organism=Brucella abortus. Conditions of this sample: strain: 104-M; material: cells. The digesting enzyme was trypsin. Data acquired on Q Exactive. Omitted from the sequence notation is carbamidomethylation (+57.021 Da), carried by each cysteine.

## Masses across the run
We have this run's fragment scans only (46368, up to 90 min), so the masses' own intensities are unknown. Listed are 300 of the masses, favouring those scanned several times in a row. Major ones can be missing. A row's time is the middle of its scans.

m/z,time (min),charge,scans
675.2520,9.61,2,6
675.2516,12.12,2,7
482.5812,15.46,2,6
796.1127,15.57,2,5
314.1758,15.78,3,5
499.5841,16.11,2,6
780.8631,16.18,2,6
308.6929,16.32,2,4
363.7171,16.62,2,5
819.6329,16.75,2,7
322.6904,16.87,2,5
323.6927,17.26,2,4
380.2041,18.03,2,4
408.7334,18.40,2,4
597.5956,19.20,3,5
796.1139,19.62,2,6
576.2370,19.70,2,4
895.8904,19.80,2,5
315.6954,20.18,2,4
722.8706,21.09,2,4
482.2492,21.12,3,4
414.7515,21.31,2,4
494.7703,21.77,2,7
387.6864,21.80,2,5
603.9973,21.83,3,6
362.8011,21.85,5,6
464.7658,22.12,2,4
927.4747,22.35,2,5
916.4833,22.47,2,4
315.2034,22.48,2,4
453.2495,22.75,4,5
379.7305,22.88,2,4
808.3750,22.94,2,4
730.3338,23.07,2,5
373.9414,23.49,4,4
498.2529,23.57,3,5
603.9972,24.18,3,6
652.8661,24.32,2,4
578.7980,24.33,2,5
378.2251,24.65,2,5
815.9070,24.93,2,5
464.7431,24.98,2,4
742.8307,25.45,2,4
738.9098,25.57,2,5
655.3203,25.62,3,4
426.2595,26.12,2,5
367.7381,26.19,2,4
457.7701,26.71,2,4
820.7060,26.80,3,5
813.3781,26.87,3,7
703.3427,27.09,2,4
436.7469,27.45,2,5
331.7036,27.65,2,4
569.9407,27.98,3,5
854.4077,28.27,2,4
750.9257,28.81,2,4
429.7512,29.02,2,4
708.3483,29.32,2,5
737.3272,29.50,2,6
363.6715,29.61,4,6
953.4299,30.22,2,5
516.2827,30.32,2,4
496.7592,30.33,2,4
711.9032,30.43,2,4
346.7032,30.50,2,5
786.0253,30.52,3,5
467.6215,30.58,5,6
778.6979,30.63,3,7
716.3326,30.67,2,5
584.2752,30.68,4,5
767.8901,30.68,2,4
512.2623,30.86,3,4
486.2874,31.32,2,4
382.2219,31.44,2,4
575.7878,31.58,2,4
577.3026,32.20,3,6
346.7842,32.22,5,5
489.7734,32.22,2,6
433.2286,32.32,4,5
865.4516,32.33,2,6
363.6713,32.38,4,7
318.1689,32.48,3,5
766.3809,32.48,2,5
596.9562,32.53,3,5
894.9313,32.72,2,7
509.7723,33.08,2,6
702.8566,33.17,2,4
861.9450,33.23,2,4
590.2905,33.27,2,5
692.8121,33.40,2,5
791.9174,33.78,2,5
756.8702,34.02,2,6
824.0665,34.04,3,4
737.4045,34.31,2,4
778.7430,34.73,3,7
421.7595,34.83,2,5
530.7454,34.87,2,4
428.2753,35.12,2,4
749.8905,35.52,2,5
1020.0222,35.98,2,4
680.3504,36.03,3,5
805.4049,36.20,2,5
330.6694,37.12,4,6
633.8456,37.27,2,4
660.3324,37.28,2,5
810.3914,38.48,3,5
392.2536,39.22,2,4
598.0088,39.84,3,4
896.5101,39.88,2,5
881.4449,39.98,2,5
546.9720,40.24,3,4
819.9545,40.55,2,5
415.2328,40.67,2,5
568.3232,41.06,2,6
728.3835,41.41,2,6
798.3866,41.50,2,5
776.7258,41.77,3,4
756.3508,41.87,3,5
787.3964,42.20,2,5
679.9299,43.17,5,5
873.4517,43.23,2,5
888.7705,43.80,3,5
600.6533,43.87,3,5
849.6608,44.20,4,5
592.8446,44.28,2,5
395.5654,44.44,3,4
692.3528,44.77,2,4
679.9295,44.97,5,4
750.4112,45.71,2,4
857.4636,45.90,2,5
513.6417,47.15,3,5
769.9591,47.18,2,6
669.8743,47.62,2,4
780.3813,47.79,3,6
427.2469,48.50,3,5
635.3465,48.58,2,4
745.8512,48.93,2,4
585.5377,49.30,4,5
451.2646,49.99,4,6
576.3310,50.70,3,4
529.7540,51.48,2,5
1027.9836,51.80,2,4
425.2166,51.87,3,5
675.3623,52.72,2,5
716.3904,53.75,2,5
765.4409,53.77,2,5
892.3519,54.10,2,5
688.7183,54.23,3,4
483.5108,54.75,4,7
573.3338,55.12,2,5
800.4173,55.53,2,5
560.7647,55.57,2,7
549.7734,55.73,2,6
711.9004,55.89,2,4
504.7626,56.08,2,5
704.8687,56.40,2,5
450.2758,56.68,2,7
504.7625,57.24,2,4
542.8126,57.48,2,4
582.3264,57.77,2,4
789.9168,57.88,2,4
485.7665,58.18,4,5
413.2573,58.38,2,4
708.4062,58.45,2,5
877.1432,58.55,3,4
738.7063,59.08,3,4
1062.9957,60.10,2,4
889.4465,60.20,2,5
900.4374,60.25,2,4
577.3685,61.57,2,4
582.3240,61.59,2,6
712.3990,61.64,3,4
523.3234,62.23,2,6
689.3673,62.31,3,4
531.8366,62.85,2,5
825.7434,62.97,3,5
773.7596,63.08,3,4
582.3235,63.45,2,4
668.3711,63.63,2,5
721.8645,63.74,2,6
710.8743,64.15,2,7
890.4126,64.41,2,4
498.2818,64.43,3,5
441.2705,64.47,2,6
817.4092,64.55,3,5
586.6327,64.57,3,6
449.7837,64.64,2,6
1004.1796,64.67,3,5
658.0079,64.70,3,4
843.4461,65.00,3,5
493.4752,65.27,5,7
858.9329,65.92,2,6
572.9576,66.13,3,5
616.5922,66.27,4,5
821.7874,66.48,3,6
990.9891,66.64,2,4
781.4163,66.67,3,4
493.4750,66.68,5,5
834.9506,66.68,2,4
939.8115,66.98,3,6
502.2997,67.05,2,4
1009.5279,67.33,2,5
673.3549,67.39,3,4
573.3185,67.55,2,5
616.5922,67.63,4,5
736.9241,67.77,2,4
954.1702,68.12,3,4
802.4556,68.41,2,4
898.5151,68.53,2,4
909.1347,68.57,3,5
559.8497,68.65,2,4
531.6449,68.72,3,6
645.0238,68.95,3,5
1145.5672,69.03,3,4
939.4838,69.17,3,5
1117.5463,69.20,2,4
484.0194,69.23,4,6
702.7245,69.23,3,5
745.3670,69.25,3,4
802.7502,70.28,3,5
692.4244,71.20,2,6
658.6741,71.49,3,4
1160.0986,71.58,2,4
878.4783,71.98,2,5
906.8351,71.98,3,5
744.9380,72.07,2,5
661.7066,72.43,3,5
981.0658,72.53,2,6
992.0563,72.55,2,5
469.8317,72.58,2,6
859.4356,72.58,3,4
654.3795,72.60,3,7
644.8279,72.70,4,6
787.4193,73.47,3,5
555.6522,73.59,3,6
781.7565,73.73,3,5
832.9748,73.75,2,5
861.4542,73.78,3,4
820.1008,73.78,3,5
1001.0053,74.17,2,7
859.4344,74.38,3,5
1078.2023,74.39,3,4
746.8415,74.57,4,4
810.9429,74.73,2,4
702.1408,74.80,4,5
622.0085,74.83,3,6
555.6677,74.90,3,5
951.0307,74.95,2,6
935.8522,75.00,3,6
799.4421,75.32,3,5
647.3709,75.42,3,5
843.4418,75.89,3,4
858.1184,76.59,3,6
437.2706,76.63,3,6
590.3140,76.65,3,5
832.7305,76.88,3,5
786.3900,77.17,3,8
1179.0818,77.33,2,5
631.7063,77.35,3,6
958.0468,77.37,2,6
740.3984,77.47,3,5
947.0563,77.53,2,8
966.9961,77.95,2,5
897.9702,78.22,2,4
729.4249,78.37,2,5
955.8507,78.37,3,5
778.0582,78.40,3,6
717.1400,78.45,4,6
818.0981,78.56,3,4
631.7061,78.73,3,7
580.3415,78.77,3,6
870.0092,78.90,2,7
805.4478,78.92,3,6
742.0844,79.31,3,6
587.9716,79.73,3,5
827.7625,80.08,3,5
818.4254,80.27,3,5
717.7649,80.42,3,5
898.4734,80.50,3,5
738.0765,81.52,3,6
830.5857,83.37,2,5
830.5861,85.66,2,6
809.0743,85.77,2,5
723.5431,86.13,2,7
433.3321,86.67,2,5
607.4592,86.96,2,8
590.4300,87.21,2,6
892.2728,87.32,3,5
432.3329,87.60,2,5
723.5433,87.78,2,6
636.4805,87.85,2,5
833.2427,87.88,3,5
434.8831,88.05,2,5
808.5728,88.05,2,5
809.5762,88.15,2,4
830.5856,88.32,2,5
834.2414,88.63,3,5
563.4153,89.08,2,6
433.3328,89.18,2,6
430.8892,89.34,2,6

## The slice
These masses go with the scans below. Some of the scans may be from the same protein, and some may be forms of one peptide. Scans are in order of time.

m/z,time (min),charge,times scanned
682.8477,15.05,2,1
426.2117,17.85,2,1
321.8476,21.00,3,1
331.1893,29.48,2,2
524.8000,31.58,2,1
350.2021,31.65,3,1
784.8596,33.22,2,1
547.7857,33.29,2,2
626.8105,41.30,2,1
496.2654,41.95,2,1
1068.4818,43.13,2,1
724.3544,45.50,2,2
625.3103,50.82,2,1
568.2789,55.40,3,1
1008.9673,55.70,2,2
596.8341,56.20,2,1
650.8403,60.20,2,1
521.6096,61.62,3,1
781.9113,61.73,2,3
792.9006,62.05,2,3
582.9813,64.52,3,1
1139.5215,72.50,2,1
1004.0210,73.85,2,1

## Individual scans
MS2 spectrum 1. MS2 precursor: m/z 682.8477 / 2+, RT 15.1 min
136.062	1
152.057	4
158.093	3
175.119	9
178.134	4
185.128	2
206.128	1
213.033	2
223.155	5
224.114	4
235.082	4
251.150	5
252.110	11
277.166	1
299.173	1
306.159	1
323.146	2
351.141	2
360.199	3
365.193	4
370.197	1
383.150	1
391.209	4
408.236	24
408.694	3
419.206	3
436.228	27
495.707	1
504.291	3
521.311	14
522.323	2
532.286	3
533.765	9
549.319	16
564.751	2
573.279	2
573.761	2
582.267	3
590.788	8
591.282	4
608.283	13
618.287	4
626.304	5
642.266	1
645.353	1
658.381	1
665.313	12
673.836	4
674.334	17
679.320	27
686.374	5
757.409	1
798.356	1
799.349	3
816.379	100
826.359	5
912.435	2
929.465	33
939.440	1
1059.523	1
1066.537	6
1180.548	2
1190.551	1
Peaks accounted for:
ion	m/z
y1	175.119
y2	306.159
y5	608.283
y6	679.320
y7	816.379
y7++	408.694
y8	929.465
y9	1066.537
y9++	533.765
y10	1180.548
y10++	590.788
y11++	626.304
b2	185.128
b3	299.173
b4	436.228
b5	549.319
b6	686.374
b7	757.409
b10	1059.523
y1-NH3	158.093
y7-H2O	798.356
y7-NH3	799.349
y8-NH3	912.435
y10-NH3++	582.267
b4-NH3	419.206
b5-NH3	532.286
a4	408.236
a6	658.381
prec-H2O++	673.836
prec-NH3++	674.334
internal HI-CO	223.155
internal NH-CO	224.114
internal HI	251.150
internal NH	252.110
internal ANH	323.146
internal NHI	365.193
Candidate peptides:
#1 LANHIHASSQMR (99%)
Source protein: L-threonine aldolase (BruAb2_0052, Q57A31)

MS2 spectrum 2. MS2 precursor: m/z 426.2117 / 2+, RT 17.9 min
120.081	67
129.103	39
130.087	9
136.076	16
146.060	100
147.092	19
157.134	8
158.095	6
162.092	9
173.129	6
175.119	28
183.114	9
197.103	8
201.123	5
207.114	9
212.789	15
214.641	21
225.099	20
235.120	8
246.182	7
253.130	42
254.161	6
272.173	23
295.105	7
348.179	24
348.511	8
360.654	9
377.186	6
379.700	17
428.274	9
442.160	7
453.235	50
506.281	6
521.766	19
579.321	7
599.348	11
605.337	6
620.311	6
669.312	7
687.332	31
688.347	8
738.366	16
Peaks accounted for: nothing assigned
Candidate peptides: no confident match

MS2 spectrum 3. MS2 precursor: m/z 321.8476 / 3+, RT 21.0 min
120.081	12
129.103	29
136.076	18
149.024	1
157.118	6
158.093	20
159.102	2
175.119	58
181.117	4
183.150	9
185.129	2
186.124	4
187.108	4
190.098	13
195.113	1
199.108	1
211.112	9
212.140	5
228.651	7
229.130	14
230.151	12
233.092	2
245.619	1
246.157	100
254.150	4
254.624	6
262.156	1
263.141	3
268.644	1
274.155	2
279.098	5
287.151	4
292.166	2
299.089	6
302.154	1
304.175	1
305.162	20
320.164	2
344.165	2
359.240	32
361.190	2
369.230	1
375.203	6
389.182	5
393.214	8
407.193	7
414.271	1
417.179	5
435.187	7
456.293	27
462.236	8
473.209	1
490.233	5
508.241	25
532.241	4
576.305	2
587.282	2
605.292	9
Peaks accounted for:
ion	m/z
y1	175.119
y2	246.157
y3	359.240
y4	456.293
y4++	228.651
b2	230.151
b3	393.214
b4	508.241
b4++	254.624
b5	605.292
y1-NH3	158.093
y2-NH3	229.130
b2-H2O	212.140
b3-H2O	375.203
b4-H2O	490.233
b4-H2O++	245.619
b5-H2O	587.282
internal IA	185.129
internal YD	279.098
internal KY	292.166
internal KYD	407.193
imm Y	136.076
Candidate peptides:
#1 TKYDPIAR (98%)
Source protein: Large ribosomal subunit protein bL33 (rpmG, Q578A8)

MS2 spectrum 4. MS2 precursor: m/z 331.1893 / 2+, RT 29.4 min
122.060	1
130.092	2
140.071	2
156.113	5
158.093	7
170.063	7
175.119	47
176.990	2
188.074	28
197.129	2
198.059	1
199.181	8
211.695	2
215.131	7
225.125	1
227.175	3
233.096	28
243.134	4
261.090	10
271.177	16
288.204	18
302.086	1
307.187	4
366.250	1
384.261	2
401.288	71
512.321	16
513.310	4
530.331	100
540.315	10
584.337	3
Peaks accounted for: nothing assigned
Candidate peptides: unassigned

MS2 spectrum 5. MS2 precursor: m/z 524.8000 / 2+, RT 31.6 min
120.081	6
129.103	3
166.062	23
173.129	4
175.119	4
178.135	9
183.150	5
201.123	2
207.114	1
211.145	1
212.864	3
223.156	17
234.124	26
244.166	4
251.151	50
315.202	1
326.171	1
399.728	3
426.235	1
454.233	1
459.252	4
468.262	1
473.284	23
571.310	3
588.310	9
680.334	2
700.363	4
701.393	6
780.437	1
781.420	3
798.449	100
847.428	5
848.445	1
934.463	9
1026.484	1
Peaks accounted for:
ion	m/z
y1	175.119
y5	473.284
y6	588.310
y7	701.393
y8	798.449
y8++	399.728
y9++	468.262
b2	251.151
y8-H2O	780.437
y8-NH3	781.420
y9-H2O++	459.252
a2	223.156
internal PI-CO	183.150
internal PI	211.145
internal PID	326.171
internal PIDGA	454.233
Candidate peptides:
#1 LHPIDGALGR (99%)
Source protein: L-threonine aldolase (BruAb2_0052, Q57A31)
Probable second peptide in the scan: ISFEQQAPK, charge 2, m/z 524.28; its peaks: b2 201.123, y2 244.166, y3 315.202, y6 700.363, y7 847.428, y8 934.463

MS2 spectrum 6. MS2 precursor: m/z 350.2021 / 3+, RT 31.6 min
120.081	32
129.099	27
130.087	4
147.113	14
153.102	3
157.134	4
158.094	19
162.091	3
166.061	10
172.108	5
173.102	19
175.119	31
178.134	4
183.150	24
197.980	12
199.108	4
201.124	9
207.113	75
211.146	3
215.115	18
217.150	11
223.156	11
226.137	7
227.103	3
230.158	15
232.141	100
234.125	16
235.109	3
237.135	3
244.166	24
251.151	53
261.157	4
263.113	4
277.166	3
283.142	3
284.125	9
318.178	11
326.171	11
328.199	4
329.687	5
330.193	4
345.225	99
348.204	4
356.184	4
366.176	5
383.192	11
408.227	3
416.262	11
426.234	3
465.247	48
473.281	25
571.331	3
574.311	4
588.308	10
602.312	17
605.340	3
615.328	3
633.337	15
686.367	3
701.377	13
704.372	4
The same neutral mass as scan 5, at another charge and at about the same time. Recurring here: that scan's b2, y1, y5 and y6.
Peaks accounted for:
ion	m/z
y1	175.119
y2	232.141
y3	345.225
y4	416.262
y5	473.281
y6	588.308
b2	251.151
b3	348.204
b6	633.337
b7	704.372
y1-NH3	158.094
y2-NH3	215.115
y3-NH3	328.199
b3-H2O	330.193
b6-H2O	615.328
b7-H2O	686.367
a2	223.156
a6	605.340
internal PI-CO	183.150
internal PI	211.146
internal PID	326.171
internal PIDG	383.192
Candidate peptides:
#1 LHPIDGALGR (99%)
Source protein: L-threonine aldolase (BruAb2_0052, Q57A31)

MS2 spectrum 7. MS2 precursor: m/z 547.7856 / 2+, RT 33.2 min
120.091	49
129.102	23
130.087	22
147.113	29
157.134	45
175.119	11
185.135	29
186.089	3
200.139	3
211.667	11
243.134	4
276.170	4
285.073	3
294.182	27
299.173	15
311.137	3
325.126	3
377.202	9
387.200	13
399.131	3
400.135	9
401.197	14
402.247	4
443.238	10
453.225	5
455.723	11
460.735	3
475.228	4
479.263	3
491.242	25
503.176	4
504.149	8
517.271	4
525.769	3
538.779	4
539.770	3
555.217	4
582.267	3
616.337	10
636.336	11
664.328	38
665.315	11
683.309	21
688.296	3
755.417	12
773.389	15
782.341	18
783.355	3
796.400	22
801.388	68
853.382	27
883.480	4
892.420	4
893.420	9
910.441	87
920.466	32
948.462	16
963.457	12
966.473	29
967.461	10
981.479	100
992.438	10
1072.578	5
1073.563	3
Peaks accounted for: nothing assigned
Candidate peptides: no confident match

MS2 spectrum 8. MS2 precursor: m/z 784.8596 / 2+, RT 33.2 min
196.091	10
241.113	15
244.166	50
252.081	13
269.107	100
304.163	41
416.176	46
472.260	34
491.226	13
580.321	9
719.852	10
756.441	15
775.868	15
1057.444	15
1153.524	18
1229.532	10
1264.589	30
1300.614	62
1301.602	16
Peaks accounted for:
ion	m/z
y2	244.166
y6	580.321
y12	1300.614
b2	269.107
b3	416.176
a2	241.113
Candidate peptides:
#1 MHFASDNWAGAHPK (90%)
Source protein: L-threonine aldolase (BruAb2_0052, Q57A31)

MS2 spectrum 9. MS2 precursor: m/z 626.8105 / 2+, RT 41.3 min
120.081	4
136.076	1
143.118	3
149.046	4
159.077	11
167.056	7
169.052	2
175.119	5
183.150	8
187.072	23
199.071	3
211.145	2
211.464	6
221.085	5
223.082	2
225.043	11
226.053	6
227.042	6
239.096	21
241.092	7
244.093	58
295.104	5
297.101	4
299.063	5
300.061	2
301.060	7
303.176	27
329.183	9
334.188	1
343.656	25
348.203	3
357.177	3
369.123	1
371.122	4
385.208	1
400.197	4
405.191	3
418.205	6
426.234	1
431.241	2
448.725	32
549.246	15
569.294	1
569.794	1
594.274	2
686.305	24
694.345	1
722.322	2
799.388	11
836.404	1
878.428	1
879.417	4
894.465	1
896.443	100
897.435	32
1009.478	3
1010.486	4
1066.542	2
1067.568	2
Peaks accounted for:
ion	m/z
y1	175.119
y3	303.176
y4	418.205
y5	549.246
y6	686.305
y6++	343.656
y7	799.388
y7++	400.197
y8	896.443
y8++	448.725
y10	1066.542
y11++	569.294
b2	187.072
b3	244.093
b4	357.177
y8-H2O	878.428
y8-NH3	879.417
a2	159.077
a4	329.183
internal LP-CO	183.150
internal LP	211.145
internal PLH	348.203
internal PLHMD	594.274
y11++ M+1	569.794
Candidate peptides:
#1 DAGLPLHMDGAR (99%)
Source protein: L-threonine aldolase (BruAb2_0052, Q57A31)

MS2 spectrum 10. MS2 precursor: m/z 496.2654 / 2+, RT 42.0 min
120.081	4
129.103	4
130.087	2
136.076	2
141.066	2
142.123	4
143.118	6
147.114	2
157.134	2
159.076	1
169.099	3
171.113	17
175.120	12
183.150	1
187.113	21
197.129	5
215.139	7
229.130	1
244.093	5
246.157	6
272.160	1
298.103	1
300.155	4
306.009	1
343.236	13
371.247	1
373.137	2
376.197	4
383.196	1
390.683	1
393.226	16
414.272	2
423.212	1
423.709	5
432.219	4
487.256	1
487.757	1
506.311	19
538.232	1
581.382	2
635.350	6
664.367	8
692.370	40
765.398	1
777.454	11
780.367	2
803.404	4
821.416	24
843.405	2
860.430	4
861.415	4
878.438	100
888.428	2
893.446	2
Peaks accounted for:
ion	m/z
y1	175.120
y2	246.157
y3	393.226
y4	506.311
y5	635.350
y6	692.370
y7	821.416
y8	878.438
b2	171.113
b3	300.155
y2-NH3	229.130
y3-NH3	376.197
y7-H2O	803.404
y8-H2O	860.430
y8-NH3	861.415
a2	143.118
a3	272.160
prec-H2O++	487.256
prec-NH3++	487.757
internal GEG	244.093
internal GEGE	373.137
imm F	120.081
Candidate peptides:
#1 IGEGEIFAR (99%)
Source protein: L-threonine aldolase (BruAb2_0052, Q57A31)

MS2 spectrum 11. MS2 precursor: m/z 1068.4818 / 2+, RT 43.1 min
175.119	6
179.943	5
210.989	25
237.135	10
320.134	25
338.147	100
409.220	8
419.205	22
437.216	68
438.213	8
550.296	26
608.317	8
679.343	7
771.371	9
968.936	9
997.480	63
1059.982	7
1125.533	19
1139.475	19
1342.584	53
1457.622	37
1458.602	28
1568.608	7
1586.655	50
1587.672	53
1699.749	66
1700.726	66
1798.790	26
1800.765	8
Peaks accounted for:
ion	m/z
y1	175.119
y6	608.317
y7	771.371
y9	997.480
y11	1125.533
y13	1342.584
y14	1457.622
y15	1586.655
y16	1699.749
y17	1798.790
b3	338.147
b4	437.216
b5	550.296
b6	679.343
b11	1139.475
b3-H2O	320.134
b4-H2O	419.205
a4	409.220
prec-NH3++	1059.982
internal HV	237.135
Candidate peptides:
#1 EAHVIEDGCGAPEYFTGGAR (99%)
Source protein: L-threonine aldolase (BruAb2_0052, Q57A31)

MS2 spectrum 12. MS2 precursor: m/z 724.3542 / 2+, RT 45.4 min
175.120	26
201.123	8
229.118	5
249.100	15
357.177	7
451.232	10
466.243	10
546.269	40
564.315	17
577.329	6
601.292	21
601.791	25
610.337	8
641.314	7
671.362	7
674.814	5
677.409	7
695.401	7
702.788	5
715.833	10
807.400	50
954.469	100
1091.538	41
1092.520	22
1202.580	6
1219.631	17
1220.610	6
Peaks accounted for:
ion	m/z
y1	175.120
y3	451.232
y4	564.315
y6	807.400
y7	954.469
y8	1091.538
y8++	546.269
y10++	674.814
b2	229.118
b3	357.177
b5	641.314
y9-H2O++	601.292
y9-NH3++	601.791
a2	201.123
prec-NH3++	715.833
Candidate peptides:
#1 VEQHFNELFER (99%)
Source protein: L-threonine aldolase (BruAb2_0052, Q57A31)

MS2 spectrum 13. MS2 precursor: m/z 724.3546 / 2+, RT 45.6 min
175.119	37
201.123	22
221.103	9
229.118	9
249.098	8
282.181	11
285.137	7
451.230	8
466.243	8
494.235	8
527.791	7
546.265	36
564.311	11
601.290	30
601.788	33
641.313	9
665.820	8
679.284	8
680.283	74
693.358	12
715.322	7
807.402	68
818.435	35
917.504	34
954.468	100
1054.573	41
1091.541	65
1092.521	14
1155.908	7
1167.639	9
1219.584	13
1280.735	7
Same precursor as scan 12 and at about the same time. Shared peaks include that scan's b5, y1, y3, y4, y6, y7, y8 and y8++.
Peaks accounted for:
ion	m/z
y1	175.119
y3	451.230
y4	564.311
y5	693.358
y6	807.402
y7	954.468
y8	1091.541
y8++	546.265
y9	1219.584
b2	229.118
b4	494.235
b5	641.313
y9-H2O++	601.290
y9-NH3++	601.788
y10-H2O++	665.820
a2	201.123
a4	466.243
internal HF	285.137
Candidate peptides:
#1 VEQHFNELFER (99%)
Source protein: L-threonine aldolase (BruAb2_0052, Q57A31)
Probable second peptide in the scan: APLLHVSVQESLR, charge 2, m/z 724.92; its peaks: b3 282.181, y7 818.435, y8 917.504, y11 1280.735

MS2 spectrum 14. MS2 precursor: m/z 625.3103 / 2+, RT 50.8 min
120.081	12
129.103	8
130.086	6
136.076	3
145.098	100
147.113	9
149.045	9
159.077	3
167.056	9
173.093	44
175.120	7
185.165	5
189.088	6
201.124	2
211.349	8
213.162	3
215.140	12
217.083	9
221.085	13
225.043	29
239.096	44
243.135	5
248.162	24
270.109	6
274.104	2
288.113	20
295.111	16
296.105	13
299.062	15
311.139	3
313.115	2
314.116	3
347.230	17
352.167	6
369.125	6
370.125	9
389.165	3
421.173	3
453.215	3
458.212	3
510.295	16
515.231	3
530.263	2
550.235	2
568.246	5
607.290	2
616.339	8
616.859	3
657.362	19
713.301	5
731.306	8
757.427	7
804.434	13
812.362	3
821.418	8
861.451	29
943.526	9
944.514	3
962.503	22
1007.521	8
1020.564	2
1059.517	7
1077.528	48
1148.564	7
Peaks accounted for:
ion	m/z
y1	147.113
y2	248.162
y3	347.230
y4	510.295
y5	657.362
y6	804.434
y7	861.451
y8	962.503
y9	1077.528
y10	1148.564
b2	173.093
b4	389.165
y1-H2O	129.103
y1-NH3	130.086
y9-H2O	1059.517
y9-H2O++	530.263
b3-H2O	270.109
a2	145.098
internal TG	159.077
internal DT-CO	189.088
internal VT	201.124
internal DT	217.083
internal DTG	274.104
internal FY	311.139
internal GFF	352.167
internal DTGF	421.173
internal TGFF	453.215
internal FFY	458.212
internal GFFY	515.231
imm F	120.081
imm Y	136.076
Candidate peptides:
#1 TADTGFFYVTK (99%)
Source protein: Large ribosomal subunit protein bL33 (rpmG, Q578A8)

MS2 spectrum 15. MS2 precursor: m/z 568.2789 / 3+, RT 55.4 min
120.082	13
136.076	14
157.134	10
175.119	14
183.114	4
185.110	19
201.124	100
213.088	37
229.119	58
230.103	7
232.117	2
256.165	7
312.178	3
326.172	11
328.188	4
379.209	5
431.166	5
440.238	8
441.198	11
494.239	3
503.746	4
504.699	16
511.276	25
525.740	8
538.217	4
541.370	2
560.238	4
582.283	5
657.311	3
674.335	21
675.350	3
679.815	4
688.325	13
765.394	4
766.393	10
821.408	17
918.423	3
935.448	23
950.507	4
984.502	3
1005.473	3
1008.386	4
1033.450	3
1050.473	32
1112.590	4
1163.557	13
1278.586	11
Peaks accounted for: nothing assigned
Candidate peptides: not identified

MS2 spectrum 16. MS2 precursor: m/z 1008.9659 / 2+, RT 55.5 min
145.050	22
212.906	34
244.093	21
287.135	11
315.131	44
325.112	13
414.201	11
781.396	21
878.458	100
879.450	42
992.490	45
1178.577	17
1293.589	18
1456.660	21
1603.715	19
Peaks accounted for:
ion	m/z
y7	781.396
y8	878.458
y9	992.490
y10	1178.577
y11	1293.589
y12	1456.660
y13	1603.715
b3	244.093
b4	315.131
b5	414.201
a4	287.135
Candidate peptides:
#1 DAGAVFYDWNPPHSEVGR (99%)
Source protein: L-threonine aldolase (BruAb2_0052, Q57A31)

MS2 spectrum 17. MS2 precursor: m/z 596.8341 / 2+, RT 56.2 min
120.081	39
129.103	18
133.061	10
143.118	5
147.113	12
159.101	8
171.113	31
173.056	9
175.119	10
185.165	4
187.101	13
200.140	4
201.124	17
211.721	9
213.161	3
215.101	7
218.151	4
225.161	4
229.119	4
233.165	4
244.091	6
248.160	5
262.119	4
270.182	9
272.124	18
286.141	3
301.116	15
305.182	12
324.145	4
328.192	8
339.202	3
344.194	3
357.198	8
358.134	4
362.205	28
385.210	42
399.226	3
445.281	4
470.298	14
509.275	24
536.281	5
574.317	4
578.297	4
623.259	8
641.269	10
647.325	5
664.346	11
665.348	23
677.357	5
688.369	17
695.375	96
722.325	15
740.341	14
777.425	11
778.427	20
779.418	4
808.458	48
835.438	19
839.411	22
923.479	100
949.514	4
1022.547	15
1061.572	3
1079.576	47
Peaks accounted for:
ion	m/z
y1	147.113
y2	248.160
y3	305.182
y4	362.205
y5	509.275
y7	695.375
y8	808.458
y9	923.479
y10	1022.547
y11	1079.576
b2	171.113
b3	270.182
b4	385.210
y1-H2O	129.103
y4-H2O	344.194
y6-H2O	578.297
y7-H2O	677.357
y11-H2O	1061.572
a2	143.118
internal IV-CO	185.165
internal DI-CO	201.124
internal IV	213.161
internal VD	215.101
internal DI	229.119
internal FGG	262.119
internal GVD	272.124
imm F	120.081
Candidate peptides:
#1 LGVDIVSFGGTK (99%)
Source protein: L-threonine aldolase (BruAb2_0052, Q57A31)
Probable second peptide in the scan: TEWHSVVIFNENLAK, charge 3, m/z 596.31; its peaks: y2 218.151, y4 445.281, y5 574.317, b5 641.269, b6 740.341, y7 835.438, b7 839.411

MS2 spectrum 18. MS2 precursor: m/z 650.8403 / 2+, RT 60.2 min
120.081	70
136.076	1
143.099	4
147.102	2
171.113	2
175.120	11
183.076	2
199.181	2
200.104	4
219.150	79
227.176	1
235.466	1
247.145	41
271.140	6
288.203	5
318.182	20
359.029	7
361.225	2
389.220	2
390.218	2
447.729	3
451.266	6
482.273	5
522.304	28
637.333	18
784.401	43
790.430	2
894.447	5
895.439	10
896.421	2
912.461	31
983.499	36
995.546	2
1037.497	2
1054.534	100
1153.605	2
Peaks accounted for:
ion	m/z
y1	175.120
y2	288.203
y3	451.266
y4	522.304
y5	637.333
y6	784.401
y7	912.461
y8	983.499
y9	1054.534
y10	1153.605
b2	247.145
b3	318.182
b4	389.220
y7-H2O	894.447
y7-NH3	895.439
y7-H2O++	447.729
a2	219.150
a4	361.225
internal VA	171.113
internal AQ	200.104
internal AAQ	271.140
imm F	120.081
imm Y	136.076
Candidate peptides:
#1 FVAAQFDAYLR (99%)
Source protein: L-threonine aldolase (BruAb2_0052, Q57A31)

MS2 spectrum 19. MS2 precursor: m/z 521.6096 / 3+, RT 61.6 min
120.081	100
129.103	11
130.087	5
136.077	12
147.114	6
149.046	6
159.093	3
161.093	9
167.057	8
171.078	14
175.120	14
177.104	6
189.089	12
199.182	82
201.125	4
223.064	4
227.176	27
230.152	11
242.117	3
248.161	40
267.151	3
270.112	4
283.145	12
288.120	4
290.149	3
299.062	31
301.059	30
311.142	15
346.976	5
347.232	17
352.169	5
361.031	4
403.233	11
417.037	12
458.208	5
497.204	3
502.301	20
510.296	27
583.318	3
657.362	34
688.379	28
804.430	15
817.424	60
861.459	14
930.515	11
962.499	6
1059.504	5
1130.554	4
Relative to scan 14, this peptide measures about 313.20 Da heavier. Shared peaks include scan 14's y1, y2, y3, y4, y5, y6, y7 and y8.
Peaks accounted for:
ion	m/z
y1	147.114
y2	248.161
y3	347.232
y4	510.296
y5	657.362
y6	804.430
y7	861.459
y8	962.499
b2	227.176
y1-H2O	129.103
y1-NH3	130.087
y2-H2O	230.152
y9-H2O	1059.504
y10-H2O	1130.554
b6-H2O	583.318
a2	199.182
internal ST-CO	161.093
internal ST-H2O	171.078
internal ST	189.089
internal LS	201.125
internal TAD-H2O	270.112
internal FY-CO	283.145
internal TAD	288.120
internal FY	311.142
internal GFF	352.169
internal FFY	458.208
imm F	120.081
imm Y	136.077
Candidate peptides:
#1 LLSTADTGFFYVTK (99%)
Source protein: Large ribosomal subunit protein bL33 (rpmG, Q578A8)
Probable second peptide in the scan: LLEWVIDR, charge 2, m/z 522.30; its peaks: y1 175.120, y2 290.149, y3 403.233, y4 502.301, y5 688.379, y6 817.424

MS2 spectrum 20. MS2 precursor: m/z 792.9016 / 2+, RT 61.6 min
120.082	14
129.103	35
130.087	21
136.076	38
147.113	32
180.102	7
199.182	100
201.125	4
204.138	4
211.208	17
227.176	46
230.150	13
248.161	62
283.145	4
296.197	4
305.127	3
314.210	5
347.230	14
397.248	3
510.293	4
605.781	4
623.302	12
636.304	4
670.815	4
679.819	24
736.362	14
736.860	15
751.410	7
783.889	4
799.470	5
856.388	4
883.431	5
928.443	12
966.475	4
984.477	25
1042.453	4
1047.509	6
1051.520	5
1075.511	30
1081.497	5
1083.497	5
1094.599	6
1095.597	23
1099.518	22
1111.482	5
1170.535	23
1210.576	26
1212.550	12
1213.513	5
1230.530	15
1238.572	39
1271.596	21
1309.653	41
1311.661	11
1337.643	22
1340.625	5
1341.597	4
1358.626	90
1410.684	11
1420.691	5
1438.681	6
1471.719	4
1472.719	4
Against scan 19, the neutral mass is about 21.98 Da heavier. The peaks in common include that scan's b2, y1, y2, y3 and y4.
Peaks accounted for:
ion	m/z
y1	147.113
y2	248.161
y3	347.230
y4	510.293
y9	1099.518
y10	1170.535
y11	1271.596
y11++	636.304
y12	1358.626
y12++	679.819
y13	1471.719
y13++	736.362
b2	227.176
b3	314.210
b6	623.302
b9	928.443
b10	1075.511
b11	1238.572
b12	1337.643
b13	1438.681
y1-H2O	129.103
y1-NH3	130.087
y2-H2O	230.150
y9-H2O	1081.497
y12-H2O	1340.625
y12-NH3	1341.597
y12-H2O++	670.815
b3-H2O	296.197
b4-H2O	397.248
b13-H2O	1420.691
a2	199.182
a10	1047.509
a11	1210.576
a12	1309.653
prec-H2O++	783.889
internal LS	201.125
imm F	120.082
imm Y	136.076
y13++ M+1	736.860
y13 M+1	1472.719
Candidate peptides:
#1 LLSTADTGFFYVTK and a sodium ion in place of a proton (+21.982 Da), position not fixed by the fragments (90%)
Source protein: Large ribosomal subunit protein bL33 (rpmG, Q578A8)

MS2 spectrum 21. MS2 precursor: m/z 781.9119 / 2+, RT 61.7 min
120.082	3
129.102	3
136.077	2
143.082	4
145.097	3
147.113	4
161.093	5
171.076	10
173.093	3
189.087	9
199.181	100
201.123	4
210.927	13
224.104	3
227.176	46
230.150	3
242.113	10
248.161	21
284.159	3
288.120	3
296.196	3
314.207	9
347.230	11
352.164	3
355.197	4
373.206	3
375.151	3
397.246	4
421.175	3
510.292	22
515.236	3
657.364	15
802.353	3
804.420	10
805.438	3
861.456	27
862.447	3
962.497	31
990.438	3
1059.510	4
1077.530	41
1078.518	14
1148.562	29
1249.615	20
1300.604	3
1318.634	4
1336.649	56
The same neutral mass as scan 19, in a different charge state and at about the same time. Shared peaks include that scan's y1, y2, y3, y4, y5, y6, y7 and y8.
Peaks accounted for:
ion	m/z
y1	147.113
y2	248.161
y3	347.230
y4	510.292
y5	657.364
y6	804.420
y7	861.456
y8	962.497
y9	1077.530
y10	1148.562
y11	1249.615
y12	1336.649
b2	227.176
b3	314.207
y1-H2O	129.102
y2-H2O	230.150
y9-H2O	1059.510
y12-H2O	1318.634
b3-H2O	296.196
b4-H2O	397.246
a2	199.181
internal TA-CO	145.097
internal ST-CO	161.093
internal ST-H2O	171.076
internal TA	173.093
internal ST	189.087
internal LS	201.123
internal TAD	288.120
internal GFF	352.164
internal STAD	375.151
internal DTGF	421.175
imm F	120.082
imm Y	136.077
Candidate peptides:
#1 LLSTADTGFFYVTK (99%)
Source protein: Large ribosomal subunit protein bL33 (rpmG, Q578A8)

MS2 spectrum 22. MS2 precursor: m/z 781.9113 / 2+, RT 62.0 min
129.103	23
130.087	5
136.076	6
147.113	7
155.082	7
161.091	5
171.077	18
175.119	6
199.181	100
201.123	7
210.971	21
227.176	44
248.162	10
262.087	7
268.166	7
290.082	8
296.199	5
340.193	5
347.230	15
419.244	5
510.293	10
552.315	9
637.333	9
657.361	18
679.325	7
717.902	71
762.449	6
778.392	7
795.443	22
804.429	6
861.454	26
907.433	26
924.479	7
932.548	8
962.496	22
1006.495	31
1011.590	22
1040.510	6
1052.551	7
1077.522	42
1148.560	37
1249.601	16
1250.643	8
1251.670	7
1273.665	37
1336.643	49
The same neutral mass as scan 19, in a different charge state and at about the same time. Shared peaks include scan 19's y1, y2, y3, y4, y5, y6, y7 and y8.
Peaks accounted for:
ion	m/z
y1	147.113
y2	248.162
y3	347.230
y4	510.293
y5	657.361
y6	804.429
y7	861.454
y8	962.496
y9	1077.522
y10	1148.560
y11	1249.601
y12	1336.643
b2	227.176
y1-H2O	129.103
y1-NH3	130.087
b3-H2O	296.199
a2	199.181
internal LS	201.123
imm Y	136.076
Candidate peptides:
#1 LLSTADTGFFYVTK (99%)
Source protein: Large ribosomal subunit protein bL33 (rpmG, Q578A8)

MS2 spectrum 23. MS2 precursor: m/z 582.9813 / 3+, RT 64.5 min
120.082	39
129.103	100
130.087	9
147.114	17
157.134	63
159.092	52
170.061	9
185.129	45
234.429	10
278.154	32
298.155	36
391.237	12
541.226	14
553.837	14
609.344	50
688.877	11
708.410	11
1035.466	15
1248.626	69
Peaks accounted for:
ion	m/z
y1	147.114
y2	278.154
y3	391.237
y5	609.344
y6	708.410
y11	1248.626
y12++	688.877
b2	185.129
y1-H2O	129.103
y1-NH3	130.087
a2	157.134
internal PEANE	541.226
imm F	120.082
imm W	159.092
Candidate peptides:
#1 LAWKPEANEVFAIMK (99%)
Source protein: L-threonine aldolase (BruAb2_0052, Q57A31)

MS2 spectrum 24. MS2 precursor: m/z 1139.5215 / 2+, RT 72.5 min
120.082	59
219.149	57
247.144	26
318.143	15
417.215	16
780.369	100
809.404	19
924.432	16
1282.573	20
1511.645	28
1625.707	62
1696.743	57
Peaks accounted for:
ion	m/z
y7	809.404
y8	924.432
y13	1511.645
y14	1625.707
y15	1696.743
b2	247.144
b4-H2O	417.215
a2	219.149
imm F	120.082
Candidate peptides:
#1 FVTSFANTEEEVDRFGDMIA (90%)
Source protein: L-threonine aldolase (BruAb2_0052, Q57A31)

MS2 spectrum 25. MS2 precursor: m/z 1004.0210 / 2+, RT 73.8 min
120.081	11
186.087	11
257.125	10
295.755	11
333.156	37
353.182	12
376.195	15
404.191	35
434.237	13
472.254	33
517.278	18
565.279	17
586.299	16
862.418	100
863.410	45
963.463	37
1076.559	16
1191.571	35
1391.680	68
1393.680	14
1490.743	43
Peaks accounted for:
ion	m/z
y3	434.237
y4	565.279
y7	862.418
y8	963.463
y9	1076.559
y10	1191.571
y12	1391.680
y13	1490.743
b3	333.156
b4	404.191
b5	517.278
a4	376.195
internal AN	186.087
internal ANA	257.125
imm F	120.081
Candidate peptides:
#1 FANALVSLDLTPAEMTWK (99%)
Source protein: L-threonine aldolase (BruAb2_0052, Q57A31)

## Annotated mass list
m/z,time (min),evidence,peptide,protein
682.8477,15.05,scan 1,LANHIHASSQMR,L-threonine aldolase (Q57A31)
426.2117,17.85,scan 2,unknown,-
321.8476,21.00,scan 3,TKYDPIAR,rpmG
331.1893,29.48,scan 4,unknown,-
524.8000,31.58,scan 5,LHPIDGALGR,L-threonine aldolase (Q57A31)
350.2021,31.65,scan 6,LHPIDGALGR,L-threonine aldolase (Q57A31)
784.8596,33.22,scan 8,MHFASDNWAGAHPK,L-threonine aldolase (Q57A31)
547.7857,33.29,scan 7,unknown,-
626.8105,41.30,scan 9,DAGLPLHMDGAR,L-threonine aldolase (Q57A31)
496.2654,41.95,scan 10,IGEGEIFAR,L-threonine aldolase (Q57A31)
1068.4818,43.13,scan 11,EAHVIEDGCGAPEYFTGGAR,L-threonine aldolase (Q57A31)
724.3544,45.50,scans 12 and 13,VEQHFNELFER,L-threonine aldolase (Q57A31)
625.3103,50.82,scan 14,TADTGFFYVTK,rpmG
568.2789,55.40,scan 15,unknown,-
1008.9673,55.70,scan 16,DAGAVFYDWNPPHSEVGR,L-threonine aldolase (Q57A31)
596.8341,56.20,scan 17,LGVDIVSFGGTK,L-threonine aldolase (Q57A31)
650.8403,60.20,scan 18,FVAAQFDAYLR,L-threonine aldolase (Q57A31)
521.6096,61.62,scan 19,LLSTADTGFFYVTK,rpmG
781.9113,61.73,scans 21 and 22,LLSTADTGFFYVTK,rpmG
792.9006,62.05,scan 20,LLSTADTGFFYVTK with a sodium ion in place of a proton (+21.982 Da); the site is not settled,rpmG
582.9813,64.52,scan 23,LAWKPEANEVFAIMK,L-threonine aldolase (Q57A31)
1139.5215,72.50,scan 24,FVTSFANTEEEVDRFGDMIA,L-threonine aldolase (Q57A31)
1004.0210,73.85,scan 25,FANALVSLDLTPAEMTWK,L-threonine aldolase (Q57A31)

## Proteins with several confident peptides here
- Scans 1, 5, 6, 8, 9, 10, 11, 12, 13, 16, 17, 18, 23, 24 and 25: 13 peptides of L-threonine aldolase (BruAb2_0052, Q57A31). These scans cover residues 1-14, 39-49, 82-111, 163-204, 240-250, 268-294 and 303-349 of its 349 residues.
- Scans 3, 14, 19, 20, 21 and 22: 3 peptides of Large ribosomal subunit protein bL33 (rpmG, Q578A8). These scans cover residues 11-24 and 37-44 of its 55 residues.